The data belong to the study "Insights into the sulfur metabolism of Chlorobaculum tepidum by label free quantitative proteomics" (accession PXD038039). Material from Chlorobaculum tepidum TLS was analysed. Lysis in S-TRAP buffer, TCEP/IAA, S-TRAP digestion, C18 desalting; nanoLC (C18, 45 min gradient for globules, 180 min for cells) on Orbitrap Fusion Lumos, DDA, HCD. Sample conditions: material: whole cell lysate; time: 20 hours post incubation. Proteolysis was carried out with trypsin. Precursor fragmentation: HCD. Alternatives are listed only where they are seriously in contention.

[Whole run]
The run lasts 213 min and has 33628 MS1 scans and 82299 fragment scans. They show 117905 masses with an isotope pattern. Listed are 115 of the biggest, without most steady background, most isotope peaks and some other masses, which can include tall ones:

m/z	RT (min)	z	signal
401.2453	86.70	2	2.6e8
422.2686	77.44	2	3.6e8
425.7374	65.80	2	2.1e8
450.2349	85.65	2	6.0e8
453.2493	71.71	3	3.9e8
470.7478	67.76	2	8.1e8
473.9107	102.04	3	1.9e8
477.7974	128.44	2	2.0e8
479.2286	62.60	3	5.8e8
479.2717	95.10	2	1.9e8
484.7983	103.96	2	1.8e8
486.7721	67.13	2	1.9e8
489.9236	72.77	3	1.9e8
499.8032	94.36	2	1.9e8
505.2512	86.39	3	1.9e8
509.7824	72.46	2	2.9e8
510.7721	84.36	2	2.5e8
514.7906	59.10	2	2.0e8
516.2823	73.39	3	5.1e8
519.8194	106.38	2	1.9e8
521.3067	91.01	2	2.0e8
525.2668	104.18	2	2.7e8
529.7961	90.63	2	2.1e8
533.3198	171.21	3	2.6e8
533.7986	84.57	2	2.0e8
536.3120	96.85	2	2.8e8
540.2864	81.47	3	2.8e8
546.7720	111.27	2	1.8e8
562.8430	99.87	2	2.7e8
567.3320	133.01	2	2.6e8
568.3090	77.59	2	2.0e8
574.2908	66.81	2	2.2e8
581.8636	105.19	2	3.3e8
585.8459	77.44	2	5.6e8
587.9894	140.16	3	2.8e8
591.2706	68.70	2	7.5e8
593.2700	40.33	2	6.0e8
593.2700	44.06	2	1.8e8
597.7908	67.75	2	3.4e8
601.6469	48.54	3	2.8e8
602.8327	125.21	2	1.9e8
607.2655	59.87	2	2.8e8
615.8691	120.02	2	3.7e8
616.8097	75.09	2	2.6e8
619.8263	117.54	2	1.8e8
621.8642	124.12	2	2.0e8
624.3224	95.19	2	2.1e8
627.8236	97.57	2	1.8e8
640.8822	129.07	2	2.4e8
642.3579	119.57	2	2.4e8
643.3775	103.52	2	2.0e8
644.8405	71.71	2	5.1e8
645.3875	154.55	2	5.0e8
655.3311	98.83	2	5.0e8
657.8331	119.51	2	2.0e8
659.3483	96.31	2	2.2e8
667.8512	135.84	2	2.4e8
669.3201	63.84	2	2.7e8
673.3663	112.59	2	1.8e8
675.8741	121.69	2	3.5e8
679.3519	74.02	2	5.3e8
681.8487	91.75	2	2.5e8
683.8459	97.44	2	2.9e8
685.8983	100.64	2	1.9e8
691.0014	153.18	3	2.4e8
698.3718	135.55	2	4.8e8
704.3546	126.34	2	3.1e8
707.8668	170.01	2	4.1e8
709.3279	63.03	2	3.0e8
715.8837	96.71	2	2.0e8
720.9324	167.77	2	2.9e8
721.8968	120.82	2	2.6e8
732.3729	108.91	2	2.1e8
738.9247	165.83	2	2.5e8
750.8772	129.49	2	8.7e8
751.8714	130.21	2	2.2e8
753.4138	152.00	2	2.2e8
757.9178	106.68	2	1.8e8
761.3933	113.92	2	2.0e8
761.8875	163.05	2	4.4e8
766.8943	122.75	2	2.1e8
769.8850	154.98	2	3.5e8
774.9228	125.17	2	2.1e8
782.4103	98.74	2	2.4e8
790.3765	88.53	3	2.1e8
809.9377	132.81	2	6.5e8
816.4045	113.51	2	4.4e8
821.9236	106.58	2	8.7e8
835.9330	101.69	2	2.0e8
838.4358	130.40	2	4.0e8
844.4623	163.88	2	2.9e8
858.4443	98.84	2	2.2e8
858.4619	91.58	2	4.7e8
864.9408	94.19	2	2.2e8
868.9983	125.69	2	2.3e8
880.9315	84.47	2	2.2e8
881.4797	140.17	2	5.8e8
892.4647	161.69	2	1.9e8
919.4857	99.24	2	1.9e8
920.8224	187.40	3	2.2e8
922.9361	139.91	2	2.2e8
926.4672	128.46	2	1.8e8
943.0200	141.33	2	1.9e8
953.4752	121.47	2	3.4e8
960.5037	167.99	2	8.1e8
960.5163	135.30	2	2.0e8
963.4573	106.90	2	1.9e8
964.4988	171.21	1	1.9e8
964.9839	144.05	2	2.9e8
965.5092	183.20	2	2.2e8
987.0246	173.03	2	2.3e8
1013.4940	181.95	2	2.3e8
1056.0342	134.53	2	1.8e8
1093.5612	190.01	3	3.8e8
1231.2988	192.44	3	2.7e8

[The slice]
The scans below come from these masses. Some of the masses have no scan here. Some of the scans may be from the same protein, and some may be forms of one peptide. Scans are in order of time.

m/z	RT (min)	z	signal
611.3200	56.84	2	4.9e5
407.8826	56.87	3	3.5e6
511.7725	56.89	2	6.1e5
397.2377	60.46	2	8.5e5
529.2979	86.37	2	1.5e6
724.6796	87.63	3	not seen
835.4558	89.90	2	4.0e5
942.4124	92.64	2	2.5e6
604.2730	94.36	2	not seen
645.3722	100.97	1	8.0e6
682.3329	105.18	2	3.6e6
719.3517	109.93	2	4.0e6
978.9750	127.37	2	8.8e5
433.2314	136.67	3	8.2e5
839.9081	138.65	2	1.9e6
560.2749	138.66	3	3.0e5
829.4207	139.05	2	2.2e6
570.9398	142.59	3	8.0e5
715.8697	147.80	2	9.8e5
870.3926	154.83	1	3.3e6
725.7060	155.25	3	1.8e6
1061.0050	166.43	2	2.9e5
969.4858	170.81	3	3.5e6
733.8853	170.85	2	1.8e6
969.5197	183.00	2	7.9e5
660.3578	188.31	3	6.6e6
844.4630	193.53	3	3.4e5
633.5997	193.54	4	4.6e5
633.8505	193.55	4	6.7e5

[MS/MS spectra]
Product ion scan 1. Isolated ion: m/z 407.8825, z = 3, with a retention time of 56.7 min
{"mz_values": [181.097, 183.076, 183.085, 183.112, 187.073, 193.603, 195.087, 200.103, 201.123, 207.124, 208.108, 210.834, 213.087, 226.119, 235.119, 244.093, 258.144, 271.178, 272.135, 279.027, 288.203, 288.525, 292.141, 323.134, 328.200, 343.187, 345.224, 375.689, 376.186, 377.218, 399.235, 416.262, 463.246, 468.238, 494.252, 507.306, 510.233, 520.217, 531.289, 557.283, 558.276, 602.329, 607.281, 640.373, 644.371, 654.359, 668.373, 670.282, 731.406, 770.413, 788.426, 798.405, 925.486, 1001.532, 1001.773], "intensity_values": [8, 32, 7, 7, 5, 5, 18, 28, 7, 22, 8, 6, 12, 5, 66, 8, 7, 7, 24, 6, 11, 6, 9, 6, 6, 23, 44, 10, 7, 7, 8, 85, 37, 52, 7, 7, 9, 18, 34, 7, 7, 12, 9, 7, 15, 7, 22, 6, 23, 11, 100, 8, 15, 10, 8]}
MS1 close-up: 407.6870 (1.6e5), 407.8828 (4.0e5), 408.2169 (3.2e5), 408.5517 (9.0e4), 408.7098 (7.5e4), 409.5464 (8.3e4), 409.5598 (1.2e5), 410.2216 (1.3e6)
Suggested sequence: AQPHGSLDAGLR, probability 99%
Fragment assignments:
y_8	788.43
y_4	416.26
int. PH	235.12
y_3	345.22
y_9 2+	463.25
y_5	531.29
b_2-NH3	183.08
b_2	200.10
y_7	731.41
int. PH-CO	207.12
int. HG	195.09
y_9	925.49
y_6	644.37
y_2	288.20
y_8-H2O	770.41
int. PHGSLD	607.28
int. PHG	292.14
int. DAG	244.09
y_4-NH3	399.24
int. SL	201.12
int. SL-H2O	183.11
int. GSL	258.14
y_2-NH3	271.18
y_3-NH3	328.20
int. DA	187.07
int. QP	226.12

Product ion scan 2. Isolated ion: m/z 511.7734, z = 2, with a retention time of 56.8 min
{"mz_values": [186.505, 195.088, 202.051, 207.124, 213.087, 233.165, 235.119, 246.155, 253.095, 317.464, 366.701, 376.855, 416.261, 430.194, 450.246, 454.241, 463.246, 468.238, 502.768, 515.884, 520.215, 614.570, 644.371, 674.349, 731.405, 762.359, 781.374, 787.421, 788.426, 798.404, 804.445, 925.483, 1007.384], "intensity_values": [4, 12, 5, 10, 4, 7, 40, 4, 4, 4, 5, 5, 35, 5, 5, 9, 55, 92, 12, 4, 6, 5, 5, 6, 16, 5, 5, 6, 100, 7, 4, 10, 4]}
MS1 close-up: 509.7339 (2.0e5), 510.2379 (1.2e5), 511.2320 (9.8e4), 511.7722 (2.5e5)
Against scan 1, this peptide measures about 199.09 Da lighter. The two peak together, so the shorter may have broken off the longer in the ion source. Recurring here: scan 1's y_4, y_6, y_7, y_8, y_9 and y_9 2+.
Suggested sequence: PHGSLDAGLR, probability 99%
Fragment assignments:
y_8	788.43
y_9 2+	463.25
b_2	235.12
y_4	416.26
y_7	731.41
prec-H2O 2+	502.77
int. HG	195.09
a_2	207.12
y_9	925.48
y_9-H2O 2+	454.24
y_6	644.37

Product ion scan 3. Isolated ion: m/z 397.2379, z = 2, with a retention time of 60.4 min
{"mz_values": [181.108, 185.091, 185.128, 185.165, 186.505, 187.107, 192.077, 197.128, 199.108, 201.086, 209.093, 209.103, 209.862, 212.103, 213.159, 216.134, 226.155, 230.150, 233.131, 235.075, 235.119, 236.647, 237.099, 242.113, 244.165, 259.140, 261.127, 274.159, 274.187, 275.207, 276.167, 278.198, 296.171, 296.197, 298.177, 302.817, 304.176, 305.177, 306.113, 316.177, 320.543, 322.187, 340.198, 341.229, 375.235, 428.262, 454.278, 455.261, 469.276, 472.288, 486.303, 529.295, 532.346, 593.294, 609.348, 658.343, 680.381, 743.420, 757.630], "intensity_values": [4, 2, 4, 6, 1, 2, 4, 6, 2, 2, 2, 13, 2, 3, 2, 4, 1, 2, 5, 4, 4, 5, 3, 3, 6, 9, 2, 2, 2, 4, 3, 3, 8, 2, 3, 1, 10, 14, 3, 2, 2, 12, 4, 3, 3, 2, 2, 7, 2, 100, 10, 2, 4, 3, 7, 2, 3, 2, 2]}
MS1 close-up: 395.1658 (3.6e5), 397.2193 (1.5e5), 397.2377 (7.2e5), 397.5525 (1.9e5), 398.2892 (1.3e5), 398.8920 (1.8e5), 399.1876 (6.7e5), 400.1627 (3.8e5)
Suggested sequence: LAHPVTR, probability 98%
Fragment assignments:
y_4	472.29
y_5 2+	305.18
int. AH	209.10
b_3	322.19
b_3-H2O	304.18
y_2-NH3	259.14
y_5-H2O 2+	296.17
y_5	609.35
y_4-NH3	455.26
int. PV	197.13
y_4 2+	236.65
int. HP	235.12
int. AH-CO	181.11
b_2	185.13
y_3	375.24
y_2	276.17
y_6	680.38
int. PVT	298.18
y_4-H2O	454.28

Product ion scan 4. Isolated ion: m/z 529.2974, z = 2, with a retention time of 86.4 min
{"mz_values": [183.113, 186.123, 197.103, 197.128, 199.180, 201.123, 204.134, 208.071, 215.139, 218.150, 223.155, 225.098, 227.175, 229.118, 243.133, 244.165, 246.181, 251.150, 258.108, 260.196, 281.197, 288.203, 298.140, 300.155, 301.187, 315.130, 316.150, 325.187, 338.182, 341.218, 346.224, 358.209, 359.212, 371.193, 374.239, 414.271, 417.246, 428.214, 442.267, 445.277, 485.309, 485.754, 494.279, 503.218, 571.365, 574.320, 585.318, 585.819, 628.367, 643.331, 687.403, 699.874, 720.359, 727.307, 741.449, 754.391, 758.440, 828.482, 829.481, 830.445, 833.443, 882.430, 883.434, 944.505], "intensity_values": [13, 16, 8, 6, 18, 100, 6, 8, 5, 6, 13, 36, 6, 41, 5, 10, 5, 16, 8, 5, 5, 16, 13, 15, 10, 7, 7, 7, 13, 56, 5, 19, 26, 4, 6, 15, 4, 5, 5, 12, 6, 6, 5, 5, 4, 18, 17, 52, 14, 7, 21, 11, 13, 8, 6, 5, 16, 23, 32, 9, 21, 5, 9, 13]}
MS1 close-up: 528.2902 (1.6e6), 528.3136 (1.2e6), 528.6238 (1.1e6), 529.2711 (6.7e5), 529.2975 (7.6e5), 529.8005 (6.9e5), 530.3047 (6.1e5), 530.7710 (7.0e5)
Suggested sequence: LDAAIEANLK, probability 99%
Fragment assignments:
a_2	201.12
b_2	229.12
y_8	829.48
y_6	687.40
y_5	574.32
y_7	758.44
b_3	300.16
y_9	944.51
y_4	445.28
int. DAA	258.11
int. EAN	315.13
y_3	374.24
y_2	260.20
int. IEAN	428.21
b_4	371.19
Further peaks fit a co-eluting peptide: DISIVSTPPK, charge 2, m/z 528.80; its peaks: y_2 244.17, b_3 316.15, y_3 341.22, y_4 442.27, y_6 628.37, y_7 741.45, y_8 828.48

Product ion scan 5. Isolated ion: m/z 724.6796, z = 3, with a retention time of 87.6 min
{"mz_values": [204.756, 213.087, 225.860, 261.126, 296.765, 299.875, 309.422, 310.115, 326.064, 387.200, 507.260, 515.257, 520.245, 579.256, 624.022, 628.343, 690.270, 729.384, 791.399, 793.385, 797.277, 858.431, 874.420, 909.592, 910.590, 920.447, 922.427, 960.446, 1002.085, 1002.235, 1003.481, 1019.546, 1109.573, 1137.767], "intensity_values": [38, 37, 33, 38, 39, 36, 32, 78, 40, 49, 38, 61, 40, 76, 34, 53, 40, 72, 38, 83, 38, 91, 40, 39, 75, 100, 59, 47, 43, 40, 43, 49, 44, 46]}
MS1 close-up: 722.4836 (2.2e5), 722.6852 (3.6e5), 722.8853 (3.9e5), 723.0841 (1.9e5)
Suggested sequence: DGHPLVTAETTQETLQEM(ox)R, probability 90%
Fragment assignments:
b_9	920.45
y_7-CH4SO	858.43
y_6	793.39
b_3	310.12
y_4	579.26
y_6-CH4SO	729.38
y_4-CH4SO	515.26
y_7	922.43
y_5-CH4SO	628.34
b_8-H2O 2+	387.20
b_10-H2O	1003.48
b_5	520.25
y_15-H2O 2+	874.42
b_8	791.40

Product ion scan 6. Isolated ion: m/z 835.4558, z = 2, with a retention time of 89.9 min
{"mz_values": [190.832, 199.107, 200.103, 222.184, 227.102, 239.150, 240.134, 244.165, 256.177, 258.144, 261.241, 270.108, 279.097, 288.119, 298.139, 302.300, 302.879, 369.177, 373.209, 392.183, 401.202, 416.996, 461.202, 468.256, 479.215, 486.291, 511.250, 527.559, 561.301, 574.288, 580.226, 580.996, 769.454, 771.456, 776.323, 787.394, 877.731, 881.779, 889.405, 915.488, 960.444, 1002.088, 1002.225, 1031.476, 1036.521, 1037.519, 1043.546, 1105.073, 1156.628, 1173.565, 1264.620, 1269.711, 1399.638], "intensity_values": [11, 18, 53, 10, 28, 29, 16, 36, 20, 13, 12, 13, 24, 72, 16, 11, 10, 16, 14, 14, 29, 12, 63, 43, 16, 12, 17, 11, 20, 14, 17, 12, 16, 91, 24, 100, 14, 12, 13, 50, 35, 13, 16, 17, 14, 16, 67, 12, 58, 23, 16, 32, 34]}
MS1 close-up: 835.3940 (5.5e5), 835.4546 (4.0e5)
Suggested sequence: TGEILLQKPEVSAER, probability 99%
Fragment assignments:
y_7	787.39
b_3	288.12
y_9	1043.55
y_10	1156.63
y_8	915.49
y_11	1269.71
b_4	401.20
y_5	561.30
int. VSA-H2O	240.13
a_4	373.21
int. VSA	258.14
b_3-H2O	270.11

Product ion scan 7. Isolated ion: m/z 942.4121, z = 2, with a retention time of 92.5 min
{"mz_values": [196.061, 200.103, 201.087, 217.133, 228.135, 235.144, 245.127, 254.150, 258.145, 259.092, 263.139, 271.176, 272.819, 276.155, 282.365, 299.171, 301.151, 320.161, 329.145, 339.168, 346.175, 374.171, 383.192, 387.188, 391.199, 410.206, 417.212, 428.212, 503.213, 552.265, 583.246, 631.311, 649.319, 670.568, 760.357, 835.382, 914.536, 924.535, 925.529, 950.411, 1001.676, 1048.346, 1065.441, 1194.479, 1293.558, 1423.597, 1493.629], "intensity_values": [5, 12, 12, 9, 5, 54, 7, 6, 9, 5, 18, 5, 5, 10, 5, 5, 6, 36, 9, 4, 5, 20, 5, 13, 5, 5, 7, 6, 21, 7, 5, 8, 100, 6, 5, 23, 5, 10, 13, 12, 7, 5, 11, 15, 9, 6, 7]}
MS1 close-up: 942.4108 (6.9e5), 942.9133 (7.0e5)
Suggested sequence: YVGAAEVEDDGEPFEEK, probability 99%
Fragment assignments:
y_5	649.32
a_2	235.14
b_3	320.16
y_7	835.38
int. EPFE	503.21
int. EPF	374.17
b_2	263.14
y_10	1194.48
y_3-H2O	387.19
int. GAA	200.10
int. AE	201.09
y_8	950.41
y_9	1065.44
y_2	276.16
y_11	1293.56
int. GAAE	329.15
y_2-H2O	258.15
y_5-H2O	631.31
y_13	1493.63
b_2-H2O	245.13
y_4	552.27
int. VGA	228.14
int. EE	259.09
y_6-H2O	760.36
b_4	391.20
int. VGAA	299.17

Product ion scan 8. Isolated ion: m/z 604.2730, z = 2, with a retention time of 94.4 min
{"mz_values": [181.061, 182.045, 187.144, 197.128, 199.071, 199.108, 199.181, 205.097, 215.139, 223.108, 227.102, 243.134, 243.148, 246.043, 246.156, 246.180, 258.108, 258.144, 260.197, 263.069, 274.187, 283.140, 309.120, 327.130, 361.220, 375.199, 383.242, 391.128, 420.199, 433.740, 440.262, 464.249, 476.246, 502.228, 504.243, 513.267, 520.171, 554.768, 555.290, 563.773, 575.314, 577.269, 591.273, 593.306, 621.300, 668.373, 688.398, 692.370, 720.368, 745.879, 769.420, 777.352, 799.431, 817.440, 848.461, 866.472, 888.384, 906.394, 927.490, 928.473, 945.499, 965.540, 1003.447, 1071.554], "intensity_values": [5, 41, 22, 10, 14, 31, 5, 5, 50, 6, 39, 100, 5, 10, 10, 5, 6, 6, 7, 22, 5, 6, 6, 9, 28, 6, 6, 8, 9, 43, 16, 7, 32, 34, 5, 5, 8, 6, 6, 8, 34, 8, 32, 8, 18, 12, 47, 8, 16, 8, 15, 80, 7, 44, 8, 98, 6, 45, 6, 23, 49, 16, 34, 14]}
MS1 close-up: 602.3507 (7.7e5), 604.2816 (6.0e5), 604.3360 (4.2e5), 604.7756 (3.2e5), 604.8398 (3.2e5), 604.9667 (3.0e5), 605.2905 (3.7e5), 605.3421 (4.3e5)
Suggested sequence: GFPEWSEEAR, probability 99%
Fragment assignments:
y_6	777.35
y_7	906.39
y_8 2+	502.23
y_8	1003.45
y_5	591.27
y_2	246.16
y_7-H2O	888.38
y_3	375.20
y_4	504.24
b_2	205.10
Further peaks fit a co-eluting peptide: DM(ox)QELVDSVR, charge 2, m/z 604.29; its peaks: b_2 263.07, y_2 274.19, y_3 361.22, b_3 391.13, y_4 476.25, b_4 520.17, y_5 575.31, y_6 688.40, y_7 817.44, y_8 945.50

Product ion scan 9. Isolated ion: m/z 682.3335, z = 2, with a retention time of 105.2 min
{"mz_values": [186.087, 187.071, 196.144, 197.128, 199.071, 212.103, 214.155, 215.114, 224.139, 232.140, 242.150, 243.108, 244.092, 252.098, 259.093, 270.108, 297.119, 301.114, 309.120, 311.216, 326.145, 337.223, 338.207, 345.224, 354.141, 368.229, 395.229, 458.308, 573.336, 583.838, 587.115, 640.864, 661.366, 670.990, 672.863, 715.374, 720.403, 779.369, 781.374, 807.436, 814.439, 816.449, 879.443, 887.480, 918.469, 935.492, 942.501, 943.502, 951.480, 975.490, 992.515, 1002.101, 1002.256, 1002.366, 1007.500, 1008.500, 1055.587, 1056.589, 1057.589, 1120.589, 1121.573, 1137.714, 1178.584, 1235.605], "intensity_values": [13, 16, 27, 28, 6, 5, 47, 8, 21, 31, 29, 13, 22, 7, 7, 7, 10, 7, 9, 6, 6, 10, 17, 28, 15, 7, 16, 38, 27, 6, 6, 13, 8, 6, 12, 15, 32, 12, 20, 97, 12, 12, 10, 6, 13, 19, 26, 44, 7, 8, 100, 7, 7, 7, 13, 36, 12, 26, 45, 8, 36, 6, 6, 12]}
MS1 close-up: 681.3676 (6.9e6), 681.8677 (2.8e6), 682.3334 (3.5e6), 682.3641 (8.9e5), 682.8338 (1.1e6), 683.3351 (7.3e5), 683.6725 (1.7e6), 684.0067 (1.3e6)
Suggested sequence: GAGGEGQSFDILGR, probability 99%
Fragment assignments:
y_9	992.52
y_7	807.44
y_4	458.31
y_6	720.40
y_2	232.14
y_3	345.22
y_5	573.34
int. GGE	244.09
y_8	935.49
int. GE	187.07
b_5-H2O	354.14
y_8-NH3	918.47
b_3	186.09
b_4	243.11
y_12	1235.61
y_2-NH3	215.11
y_9-NH3	975.49
int. GGEG	301.11
y_11	1178.58

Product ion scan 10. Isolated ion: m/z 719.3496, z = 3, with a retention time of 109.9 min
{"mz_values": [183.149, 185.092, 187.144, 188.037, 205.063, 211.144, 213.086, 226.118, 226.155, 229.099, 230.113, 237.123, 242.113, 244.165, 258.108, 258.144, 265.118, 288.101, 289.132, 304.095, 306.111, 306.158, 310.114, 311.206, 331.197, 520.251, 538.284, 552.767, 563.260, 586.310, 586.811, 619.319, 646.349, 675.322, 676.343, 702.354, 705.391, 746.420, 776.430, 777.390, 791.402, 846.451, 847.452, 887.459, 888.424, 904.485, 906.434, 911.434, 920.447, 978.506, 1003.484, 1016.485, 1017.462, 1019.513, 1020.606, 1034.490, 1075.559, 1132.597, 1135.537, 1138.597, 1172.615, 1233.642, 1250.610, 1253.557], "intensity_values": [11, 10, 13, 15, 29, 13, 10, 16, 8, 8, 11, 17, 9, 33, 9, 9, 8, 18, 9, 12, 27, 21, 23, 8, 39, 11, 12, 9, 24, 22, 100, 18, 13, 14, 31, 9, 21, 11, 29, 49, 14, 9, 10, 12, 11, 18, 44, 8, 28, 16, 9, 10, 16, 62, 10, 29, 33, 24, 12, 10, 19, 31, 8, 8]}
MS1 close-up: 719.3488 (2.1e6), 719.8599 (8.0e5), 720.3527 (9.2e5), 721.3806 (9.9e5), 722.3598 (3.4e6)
Compared with scan 5, this peptide measures about 15.99 Da lighter. Shared peaks include that scan's b_3, b_5, b_8 and b_9. Moved by the same mass: scan 5's y_4 to 563.26, y_6 to 777.39, y_7 to 906.43.
Suggested sequence: DGHPLVTAETTQETLQEMR, probability 99%
Fragment assignments:
y_6	777.39
y_7	906.43
y_5	676.34
y_8	1034.49
b_9	920.45
y_4	563.26
b_3	310.11
y_2	306.16
b_6	619.32
y_8-NH3	1017.46
b_8	791.40
y_9	1135.54
b_5	520.25
y_7-H2O	888.42
y_8-H2O	1016.49
b_10-H2O	1003.48
b_7-H2O	702.35
b_11-H2O 2+	552.77
y_2-NH3	289.13
b_12	1250.61
Further peaks fit a co-eluting peptide: GM(ox)TLDQAFNISPK, charge 2, m/z 719.35; its peaks: b_2 205.06, y_2 244.17, b_3 306.11, y_3 331.20, y_6 705.39, y_7 776.43, y_8 904.49, y_9 1019.51, y_10 1132.60, y_11 1233.64

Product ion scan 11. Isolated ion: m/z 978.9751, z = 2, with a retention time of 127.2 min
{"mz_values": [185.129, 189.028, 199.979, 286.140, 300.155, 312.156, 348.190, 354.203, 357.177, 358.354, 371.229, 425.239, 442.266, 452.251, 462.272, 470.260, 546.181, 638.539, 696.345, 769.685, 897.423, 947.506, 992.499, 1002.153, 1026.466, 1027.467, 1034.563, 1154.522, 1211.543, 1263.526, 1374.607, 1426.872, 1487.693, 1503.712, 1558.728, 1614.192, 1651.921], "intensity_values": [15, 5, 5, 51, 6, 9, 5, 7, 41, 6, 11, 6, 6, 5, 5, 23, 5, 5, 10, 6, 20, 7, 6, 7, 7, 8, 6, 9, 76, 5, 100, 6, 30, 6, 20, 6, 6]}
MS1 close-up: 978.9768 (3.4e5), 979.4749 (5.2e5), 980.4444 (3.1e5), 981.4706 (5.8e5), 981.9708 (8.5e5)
Suggested sequence: IGDIAIYGQESNYTAWR, probability 99%
Fragment assignments:
y_11	1374.61
y_10	1211.54
b_3	286.14
int. GDIA	357.18
y_12	1487.69
b_5	470.26
y_13	1558.73
y_7	897.42
int. IA	185.13
y_5	696.35
y_9	1154.52
y_8 iso1	1027.47
y_8	1026.47
int. DIA	300.16
a_5	442.27
b_5-H2O	452.25
int. AIY	348.19

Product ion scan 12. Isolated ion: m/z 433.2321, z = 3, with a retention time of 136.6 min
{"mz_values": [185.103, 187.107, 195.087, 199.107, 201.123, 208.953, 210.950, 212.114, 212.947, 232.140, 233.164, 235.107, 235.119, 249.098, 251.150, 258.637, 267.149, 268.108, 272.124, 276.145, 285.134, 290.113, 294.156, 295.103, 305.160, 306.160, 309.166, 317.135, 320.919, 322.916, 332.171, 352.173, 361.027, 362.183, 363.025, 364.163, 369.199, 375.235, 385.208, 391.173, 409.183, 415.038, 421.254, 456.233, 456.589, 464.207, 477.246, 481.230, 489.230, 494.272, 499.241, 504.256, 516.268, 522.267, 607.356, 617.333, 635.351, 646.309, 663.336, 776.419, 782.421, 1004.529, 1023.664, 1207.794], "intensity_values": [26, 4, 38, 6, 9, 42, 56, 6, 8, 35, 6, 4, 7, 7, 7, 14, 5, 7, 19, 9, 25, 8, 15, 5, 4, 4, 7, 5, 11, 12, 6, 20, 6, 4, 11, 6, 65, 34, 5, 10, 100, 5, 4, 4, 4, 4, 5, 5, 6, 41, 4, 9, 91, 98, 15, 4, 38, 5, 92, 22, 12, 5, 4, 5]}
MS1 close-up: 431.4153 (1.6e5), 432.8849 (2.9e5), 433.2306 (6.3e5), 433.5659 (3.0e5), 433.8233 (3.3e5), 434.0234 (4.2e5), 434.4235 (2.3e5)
Suggested sequence: HGVDILFFHGR, probability 99%
Fragment assignments:
b_4	409.18
b_5	522.27
y_5	663.34
y_4	516.27
y_3	369.20
a_5	494.27
b_6	635.35
b_2	195.09
y_2	232.14
y_3 2+	185.10
int. FH	285.13
y_6	776.42
y_3-NH3	352.17
int. GVD	272.12
a_6	607.36
b_3	294.16
y_4 2+	258.64
b_7	782.42
b_4-H2O	391.17
b_5-H2O	504.26
b_3-H2O	276.15
y_5 2+	332.17
y_5-NH3	646.31
int. GVDI	385.21
y_8	1004.53
y_4-NH3	499.24

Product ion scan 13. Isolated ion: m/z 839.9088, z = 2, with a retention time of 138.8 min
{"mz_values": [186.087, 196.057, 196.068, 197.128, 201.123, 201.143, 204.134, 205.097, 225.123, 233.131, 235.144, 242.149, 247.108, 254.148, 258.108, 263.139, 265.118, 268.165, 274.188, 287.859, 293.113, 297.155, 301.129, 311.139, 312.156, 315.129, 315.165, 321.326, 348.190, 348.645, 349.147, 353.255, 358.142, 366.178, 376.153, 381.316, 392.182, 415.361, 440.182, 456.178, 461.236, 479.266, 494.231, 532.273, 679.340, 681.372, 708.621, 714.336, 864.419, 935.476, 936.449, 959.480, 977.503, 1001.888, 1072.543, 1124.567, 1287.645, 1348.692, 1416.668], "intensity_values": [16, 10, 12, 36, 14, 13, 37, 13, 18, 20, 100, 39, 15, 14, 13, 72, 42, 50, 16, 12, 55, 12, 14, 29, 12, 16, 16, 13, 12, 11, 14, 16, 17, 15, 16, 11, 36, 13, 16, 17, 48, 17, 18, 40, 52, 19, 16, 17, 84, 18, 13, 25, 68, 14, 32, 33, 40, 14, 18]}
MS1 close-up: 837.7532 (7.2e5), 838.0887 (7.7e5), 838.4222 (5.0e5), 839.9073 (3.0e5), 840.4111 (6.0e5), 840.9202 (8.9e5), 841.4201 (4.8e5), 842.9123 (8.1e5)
Suggested sequence: VYEYFLGQFAGAEGK, probability 99%
Fragment assignments:
a_2	235.14
y_9	864.42
b_2	263.14
y_10	977.50
int. YE	293.11
y_7	679.34
y_5	461.24
int. YE-CO	265.12
y_6	532.27
y_12	1287.65
y_2	204.13
b_3	392.18
y_11	1124.57
int. YF	311.14
y_13	1416.67
int. YEY	456.18
int. GAEG	315.13
int. GQ	186.09
int. EYF	440.18
y_3-H2O	315.17
int. GAE	258.11

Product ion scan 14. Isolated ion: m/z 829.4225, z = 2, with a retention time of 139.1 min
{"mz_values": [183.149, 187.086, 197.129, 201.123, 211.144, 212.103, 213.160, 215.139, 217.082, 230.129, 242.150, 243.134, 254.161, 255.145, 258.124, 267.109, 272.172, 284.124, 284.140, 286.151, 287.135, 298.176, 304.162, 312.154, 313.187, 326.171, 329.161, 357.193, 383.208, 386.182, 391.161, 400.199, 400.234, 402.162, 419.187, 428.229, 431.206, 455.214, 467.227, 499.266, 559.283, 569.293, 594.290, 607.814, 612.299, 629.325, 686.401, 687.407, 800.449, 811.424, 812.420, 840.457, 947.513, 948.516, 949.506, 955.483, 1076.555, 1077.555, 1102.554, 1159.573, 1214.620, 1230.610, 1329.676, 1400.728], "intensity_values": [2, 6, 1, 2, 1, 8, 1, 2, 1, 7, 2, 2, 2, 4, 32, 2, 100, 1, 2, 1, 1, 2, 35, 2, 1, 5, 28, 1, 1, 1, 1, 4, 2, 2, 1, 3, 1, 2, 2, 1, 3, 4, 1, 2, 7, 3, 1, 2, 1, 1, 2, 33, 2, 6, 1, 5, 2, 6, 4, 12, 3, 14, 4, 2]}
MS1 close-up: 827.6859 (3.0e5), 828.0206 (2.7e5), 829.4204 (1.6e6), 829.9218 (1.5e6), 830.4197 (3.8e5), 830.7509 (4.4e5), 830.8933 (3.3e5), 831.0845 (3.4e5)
Suggested sequence: AWAVAGFDPAITADPR, probability 99%
Fragment assignments:
y_2	272.17
y_8	840.46
b_2	258.12
b_3	329.16
y_12	1230.61
y_11	1159.57
a_2	230.13
y_9	955.48
int. PAITAD	569.29
y_13	1329.68
y_10	1102.55
y_2-NH3	255.15
b_4	428.23
y_5	559.28
int. AVA	242.15
a_4	400.23
int. IT	215.14
y_14	1400.73
y_2-H2O	254.16
int. AGFD	391.16
int. WAV	357.19
int. IT-H2O	197.13
b_5	499.27
int. DPA	284.12

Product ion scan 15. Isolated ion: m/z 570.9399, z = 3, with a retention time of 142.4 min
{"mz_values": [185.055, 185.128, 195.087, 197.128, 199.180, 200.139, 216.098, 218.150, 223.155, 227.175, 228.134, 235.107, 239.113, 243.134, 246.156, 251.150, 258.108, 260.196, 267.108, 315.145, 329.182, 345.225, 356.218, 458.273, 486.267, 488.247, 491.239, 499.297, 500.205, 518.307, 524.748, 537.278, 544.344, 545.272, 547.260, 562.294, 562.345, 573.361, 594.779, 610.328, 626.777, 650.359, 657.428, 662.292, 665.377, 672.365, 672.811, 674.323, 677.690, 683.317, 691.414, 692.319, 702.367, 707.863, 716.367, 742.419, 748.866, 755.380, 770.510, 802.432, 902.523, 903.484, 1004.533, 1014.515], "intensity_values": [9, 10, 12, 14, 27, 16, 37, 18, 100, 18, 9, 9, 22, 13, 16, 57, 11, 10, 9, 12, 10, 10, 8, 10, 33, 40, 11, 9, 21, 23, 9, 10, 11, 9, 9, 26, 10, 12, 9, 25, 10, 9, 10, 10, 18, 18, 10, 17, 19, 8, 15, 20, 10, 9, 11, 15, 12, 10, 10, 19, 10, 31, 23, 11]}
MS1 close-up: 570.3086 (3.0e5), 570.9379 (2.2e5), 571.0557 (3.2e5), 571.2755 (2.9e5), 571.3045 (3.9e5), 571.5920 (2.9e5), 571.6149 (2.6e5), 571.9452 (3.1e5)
Suggested sequence: no peptide assigned

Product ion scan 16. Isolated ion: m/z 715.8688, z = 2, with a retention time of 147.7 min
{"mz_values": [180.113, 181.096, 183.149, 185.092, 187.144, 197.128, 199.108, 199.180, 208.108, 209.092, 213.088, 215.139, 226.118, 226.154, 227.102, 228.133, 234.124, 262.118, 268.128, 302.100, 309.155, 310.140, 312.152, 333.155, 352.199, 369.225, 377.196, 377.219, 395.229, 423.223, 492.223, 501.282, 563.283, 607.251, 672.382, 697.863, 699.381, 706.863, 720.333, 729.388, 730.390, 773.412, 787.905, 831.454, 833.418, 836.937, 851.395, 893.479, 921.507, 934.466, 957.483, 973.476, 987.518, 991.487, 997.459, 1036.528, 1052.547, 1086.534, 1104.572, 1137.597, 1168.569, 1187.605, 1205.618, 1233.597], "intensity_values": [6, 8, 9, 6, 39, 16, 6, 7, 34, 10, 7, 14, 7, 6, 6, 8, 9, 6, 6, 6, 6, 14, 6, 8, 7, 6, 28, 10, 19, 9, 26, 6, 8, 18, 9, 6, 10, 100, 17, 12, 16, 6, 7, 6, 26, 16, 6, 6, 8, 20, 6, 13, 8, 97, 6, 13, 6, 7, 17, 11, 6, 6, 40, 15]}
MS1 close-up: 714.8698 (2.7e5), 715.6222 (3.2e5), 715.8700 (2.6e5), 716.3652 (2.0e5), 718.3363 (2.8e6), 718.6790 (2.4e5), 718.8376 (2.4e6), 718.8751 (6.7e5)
Suggested sequence: QPTIGTLIDDAMR, probability 99%
Fragment assignments:
prec-H2O 2+	706.86
y_9	991.49
y_11	1205.62
int. TI-CO	187.14
b_2-H2O	208.11
y_3	377.20
y_7	833.42
y_4	492.22
y_8	934.47
y_5	607.25
y_6	720.33
y_10	1104.57
int. TI-H2O	197.13
b_3-NH3	310.14
int. TI	215.14
y_9-H2O	973.48
b_10-H2O	1036.53
b_2-NH3	209.09
b_4-NH3	423.22
int. PT-H2O	181.10
b_9-H2O	921.51
b_2	226.12
int. PT	199.11
b_3-H2O	309.16
int. DDA	302.10
y_11-H2O	1187.61

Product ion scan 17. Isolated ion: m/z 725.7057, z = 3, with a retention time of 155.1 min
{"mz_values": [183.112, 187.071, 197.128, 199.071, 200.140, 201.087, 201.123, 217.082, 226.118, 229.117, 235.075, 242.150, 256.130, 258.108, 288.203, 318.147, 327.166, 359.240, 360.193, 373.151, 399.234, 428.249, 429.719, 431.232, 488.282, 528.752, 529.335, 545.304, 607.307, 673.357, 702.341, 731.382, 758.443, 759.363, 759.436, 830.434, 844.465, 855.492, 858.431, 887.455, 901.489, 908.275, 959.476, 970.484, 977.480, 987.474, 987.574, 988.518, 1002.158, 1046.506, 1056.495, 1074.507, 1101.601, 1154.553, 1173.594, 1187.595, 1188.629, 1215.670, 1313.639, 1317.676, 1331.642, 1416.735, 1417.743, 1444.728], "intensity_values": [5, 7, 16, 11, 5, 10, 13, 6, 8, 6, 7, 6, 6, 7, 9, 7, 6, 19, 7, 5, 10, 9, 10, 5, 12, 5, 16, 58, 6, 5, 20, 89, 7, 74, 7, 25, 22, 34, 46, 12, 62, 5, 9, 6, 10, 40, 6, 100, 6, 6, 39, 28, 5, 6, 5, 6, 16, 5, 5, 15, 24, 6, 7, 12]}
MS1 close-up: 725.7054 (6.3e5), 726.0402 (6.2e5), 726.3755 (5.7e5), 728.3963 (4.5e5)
Suggested sequence: RIESSEGVESLSGLWGEALR, probability 99%
Fragment assignments:
y_9	988.52
y_6	731.38
b_7	759.36
y_8	901.49
y_5	545.30
b_8	858.43
b_9	987.47
b_10-H2O	1056.50
b_10	1074.51
a_8	830.43
b_13	1331.64
y_7	844.47
b_6	702.34
y_3	359.24
y_11	1188.63
y_12	1317.68
int. SL	201.12
y_4	488.28
b_14	1444.73
int. ES-H2O	199.07
int. EA	201.09
b_3	399.23
b_8 2+	429.72
y_2	288.20
a_9	959.48
int. GEA	258.11
int. EG	187.07
y_13 iso1	1417.74
a_10	1046.51
b_11	1187.60
int. ES	217.08
int. VE	229.12
y_13	1416.74
int. SL-H2O	183.11
b_10-H2O 2+	528.75
int. WGE	373.15
b_13-H2O	1313.64
y_10	1101.60
Further peaks fit a co-eluting peptide: M(ox)AVIELVDYAEAPSAAPVVSK, charge 3, m/z 726.04; its peaks: b_3 318.15, b_4 431.23, y_5 529.34, b_6 673.36, y_8 758.44, y_9 855.49, b_8 887.46

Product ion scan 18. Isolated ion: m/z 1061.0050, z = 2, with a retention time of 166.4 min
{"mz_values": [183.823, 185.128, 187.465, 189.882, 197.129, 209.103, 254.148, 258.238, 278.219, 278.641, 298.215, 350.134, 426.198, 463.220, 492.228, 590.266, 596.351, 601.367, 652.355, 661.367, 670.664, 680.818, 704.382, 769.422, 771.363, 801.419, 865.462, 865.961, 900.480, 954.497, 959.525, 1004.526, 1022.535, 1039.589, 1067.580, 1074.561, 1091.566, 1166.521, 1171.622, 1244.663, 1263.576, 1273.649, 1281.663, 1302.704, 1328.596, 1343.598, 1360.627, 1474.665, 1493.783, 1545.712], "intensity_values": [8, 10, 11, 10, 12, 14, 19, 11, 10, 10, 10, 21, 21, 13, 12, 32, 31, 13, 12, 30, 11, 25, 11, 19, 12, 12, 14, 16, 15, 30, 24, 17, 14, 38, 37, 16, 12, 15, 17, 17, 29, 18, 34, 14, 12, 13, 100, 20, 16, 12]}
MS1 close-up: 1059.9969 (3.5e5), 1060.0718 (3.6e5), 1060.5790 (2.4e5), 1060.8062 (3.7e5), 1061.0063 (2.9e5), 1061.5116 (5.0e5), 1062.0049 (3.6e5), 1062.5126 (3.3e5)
Suggested sequence: ADYILANPPFNISDWGGDR, probability 90%
Fragment assignments:
y_12	1360.63
y_5	590.27
y_11	1263.58
y_12 2+	680.82
b_3	350.13
y_13	1474.67
y_10	1166.52
b_4	463.22
y_12-NH3	1343.60
y_14	1545.71
int. ILA	298.22

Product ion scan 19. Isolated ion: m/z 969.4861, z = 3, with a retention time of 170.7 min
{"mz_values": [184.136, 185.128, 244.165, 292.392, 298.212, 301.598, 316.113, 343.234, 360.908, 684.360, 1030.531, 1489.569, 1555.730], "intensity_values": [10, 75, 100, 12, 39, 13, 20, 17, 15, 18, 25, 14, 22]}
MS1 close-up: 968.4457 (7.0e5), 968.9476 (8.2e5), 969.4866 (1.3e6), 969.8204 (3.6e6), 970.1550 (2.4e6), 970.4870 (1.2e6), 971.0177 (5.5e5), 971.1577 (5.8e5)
Suggested sequence: ALLAEDALAAEDKDEYLADNVFWVPK, probability 60%; other, probability 40%
Fragment assignments:
y_2	244.17
b_2	185.13
b_3	298.21
int. AED	316.11
b_7	684.36
y_3	343.23

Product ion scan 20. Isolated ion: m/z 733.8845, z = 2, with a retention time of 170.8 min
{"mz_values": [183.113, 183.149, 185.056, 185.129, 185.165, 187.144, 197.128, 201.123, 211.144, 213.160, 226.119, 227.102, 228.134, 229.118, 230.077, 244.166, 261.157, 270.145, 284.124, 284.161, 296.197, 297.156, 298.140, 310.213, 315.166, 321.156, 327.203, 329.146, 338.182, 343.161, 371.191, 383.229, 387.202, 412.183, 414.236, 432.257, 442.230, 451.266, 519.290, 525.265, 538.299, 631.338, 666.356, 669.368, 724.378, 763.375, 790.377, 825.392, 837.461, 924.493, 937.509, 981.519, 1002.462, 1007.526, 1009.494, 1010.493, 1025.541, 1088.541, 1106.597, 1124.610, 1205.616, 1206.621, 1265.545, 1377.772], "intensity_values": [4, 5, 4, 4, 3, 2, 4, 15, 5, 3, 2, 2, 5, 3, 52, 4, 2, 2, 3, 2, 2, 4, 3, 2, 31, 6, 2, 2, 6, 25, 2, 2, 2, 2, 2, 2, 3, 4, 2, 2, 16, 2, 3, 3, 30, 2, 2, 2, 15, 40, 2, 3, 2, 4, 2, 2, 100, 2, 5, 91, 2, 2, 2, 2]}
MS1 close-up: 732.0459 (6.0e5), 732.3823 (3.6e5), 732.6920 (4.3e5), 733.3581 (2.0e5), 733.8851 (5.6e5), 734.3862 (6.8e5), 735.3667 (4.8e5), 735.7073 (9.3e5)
Suggested sequence: DGGIVTSLWSLYR, probability 99%
Fragment assignments:
y_8	1025.54
y_9	1124.61
b_3	230.08
y_7	924.49
a_4	315.17
y_5	724.38
b_4	343.16
y_4	538.30
int. VT	201.12
y_6	837.46
y_2-NH3	321.16
y_2	338.18
y_9-H2O	1106.60
int. GGI	228.13
y_3	451.27
y_8-H2O	1007.53
int. VT-H2O	183.11
int. IV-CO	185.17
int. IV	213.16
b_5	442.23
int. SLW	387.20
int. GGIV	327.20
b_6-H2O	525.27
a_5	414.24

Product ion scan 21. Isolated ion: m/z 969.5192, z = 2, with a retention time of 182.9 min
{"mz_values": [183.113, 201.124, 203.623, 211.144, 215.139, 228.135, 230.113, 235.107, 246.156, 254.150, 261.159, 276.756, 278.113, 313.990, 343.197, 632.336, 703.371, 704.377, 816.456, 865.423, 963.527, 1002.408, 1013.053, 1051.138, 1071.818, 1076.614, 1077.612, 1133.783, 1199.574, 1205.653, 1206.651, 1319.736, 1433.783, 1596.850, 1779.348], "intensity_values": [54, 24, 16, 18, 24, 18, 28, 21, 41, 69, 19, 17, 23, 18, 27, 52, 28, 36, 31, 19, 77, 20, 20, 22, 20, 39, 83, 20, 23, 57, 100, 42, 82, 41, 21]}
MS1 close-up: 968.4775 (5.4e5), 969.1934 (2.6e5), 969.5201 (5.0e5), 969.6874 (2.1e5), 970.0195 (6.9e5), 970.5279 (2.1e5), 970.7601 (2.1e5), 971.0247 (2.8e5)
Suggested sequence: ISAAYNLELFLAGVTEAR, probability 99%
Fragment assignments:
y_9	963.53
b_3-H2O	254.15
y_11	1205.65
b_2-H2O	183.11
y_6	632.34
y_2	246.16
y_10	1076.61
y_8	816.46
int. SAA	230.11
y_7	703.37
b_4	343.20
b_2	201.12
int. AGV	228.14

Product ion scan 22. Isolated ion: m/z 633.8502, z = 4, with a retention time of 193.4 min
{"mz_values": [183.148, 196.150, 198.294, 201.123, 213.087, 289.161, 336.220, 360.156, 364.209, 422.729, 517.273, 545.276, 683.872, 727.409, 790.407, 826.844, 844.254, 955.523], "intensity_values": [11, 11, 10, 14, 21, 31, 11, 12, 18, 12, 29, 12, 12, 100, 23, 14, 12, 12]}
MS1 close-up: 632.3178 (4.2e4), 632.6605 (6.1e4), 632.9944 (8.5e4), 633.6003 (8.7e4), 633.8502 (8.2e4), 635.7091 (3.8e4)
Suggested sequence: QNVLHYLHTIFPDILPILDNR at M+1, probability 60%; other, probability 40%
Fragment assignments:
y_6	727.41
y_2	289.16
y_4	517.27
int. PD	213.09
y_6 2+	364.21
b_9-NH3 2+	545.28
int. FPD	360.16
b_11 2+	683.87

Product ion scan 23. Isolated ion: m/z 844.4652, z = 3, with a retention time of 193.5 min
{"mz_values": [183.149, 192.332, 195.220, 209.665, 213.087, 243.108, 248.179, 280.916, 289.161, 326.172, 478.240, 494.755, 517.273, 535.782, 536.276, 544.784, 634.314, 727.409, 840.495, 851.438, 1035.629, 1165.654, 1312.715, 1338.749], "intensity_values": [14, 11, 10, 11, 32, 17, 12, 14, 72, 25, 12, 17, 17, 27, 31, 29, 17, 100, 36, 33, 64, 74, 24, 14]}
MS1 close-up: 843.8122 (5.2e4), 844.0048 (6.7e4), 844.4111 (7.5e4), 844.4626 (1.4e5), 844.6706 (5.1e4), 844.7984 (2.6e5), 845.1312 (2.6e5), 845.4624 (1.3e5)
Suggested sequence: QNVLHYLHTIFPDILPILDNR, probability 90%
Fragment assignments:
y_6	727.41
y_10	1165.65
y_2	289.16
y_7	840.50
b_7-NH3	851.44
int. PD	213.09
b_9-H2O 2+	544.78
int. PDI	326.17
y_11	1312.72
y_4	517.27
b_2	243.11
b_8-NH3 2+	494.76

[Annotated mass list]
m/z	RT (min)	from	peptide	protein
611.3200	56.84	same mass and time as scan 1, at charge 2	AQPHGSLDAGLR	ppc
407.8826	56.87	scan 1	AQPHGSLDAGLR	ppc
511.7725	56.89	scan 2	PHGSLDAGLR	ppc
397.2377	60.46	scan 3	LAHPVTR	ppc
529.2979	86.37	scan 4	LDAAIEANLK	hsdM-1
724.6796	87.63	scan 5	DGHPLVTAETTQETLQEM(ox)R	ppc
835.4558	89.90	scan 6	TGEILLQKPEVSAER	ppc
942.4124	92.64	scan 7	YVGAAEVEDDGEPFEEK	hsdM-1
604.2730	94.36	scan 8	GFPEWSEEAR	ppc
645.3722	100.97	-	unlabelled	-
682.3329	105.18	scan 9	GAGGEGQSFDILGR	hsdM-1
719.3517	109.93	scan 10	DGHPLVTAETTQETLQEMR	ppc
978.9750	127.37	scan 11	IGDIAIYGQESNYTAWR	hsdM-1
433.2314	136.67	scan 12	HGVDILFFHGR	ppc
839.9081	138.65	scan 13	VYEYFLGQFAGAEGK	hsdM-1
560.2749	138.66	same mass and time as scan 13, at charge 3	VYEYFLGQFAGAEGK	hsdM-1
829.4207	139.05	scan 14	AWAVAGFDPAITADPR	ppc
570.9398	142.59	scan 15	unlabelled	-
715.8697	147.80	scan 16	QPTIGTLIDDAMR	hsdM-1
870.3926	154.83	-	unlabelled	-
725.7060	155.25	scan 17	RIESSEGVESLSGLWGEALR	ppc
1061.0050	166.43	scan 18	ADYILANPPFNISDWGGDR	hsdM-1
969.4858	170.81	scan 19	ALLAEDALAAEDKDEYLADNVFWVPK (uncertain)	hsdM-1, if the peptide is right
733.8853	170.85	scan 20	DGGIVTSLWSLYR	ppc
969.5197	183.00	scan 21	ISAAYNLELFLAGVTEAR	ppc
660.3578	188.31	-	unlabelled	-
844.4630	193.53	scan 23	QNVLHYLHTIFPDILPILDNR	ppc
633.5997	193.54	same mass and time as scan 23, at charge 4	QNVLHYLHTIFPDILPILDNR	ppc
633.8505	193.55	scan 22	QNVLHYLHTIFPDILPILDNR at M+1 (uncertain)	ppc, if the peptide is right

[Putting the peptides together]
- Scans 1, 2, 3, 5, 6, 8, 10, 12, 14, 17, 20, 21 and 23: 12 peptides of Phosphoenolpyruvate carboxylase (ppc, Q8KBZ2). These scans cover residues 83-102, 180-215, 219-234, 250-268, 422-431, 539-545, 574-586, 598-608, 625-636 and 652-669 of its 914 residues. Scan 22 may belong here too.
- Scans 4, 7, 9, 11, 13, 16 and 18: 7 peptides of site-specific DNA-methyltransferase (adenine-specific) (hsdM-1, Q8KEL3). These scans cover residues 98-110, 158-186, 237-253, 286-304, 482-498 and 516-525 of its 531 residues. Scan 19 may belong here too.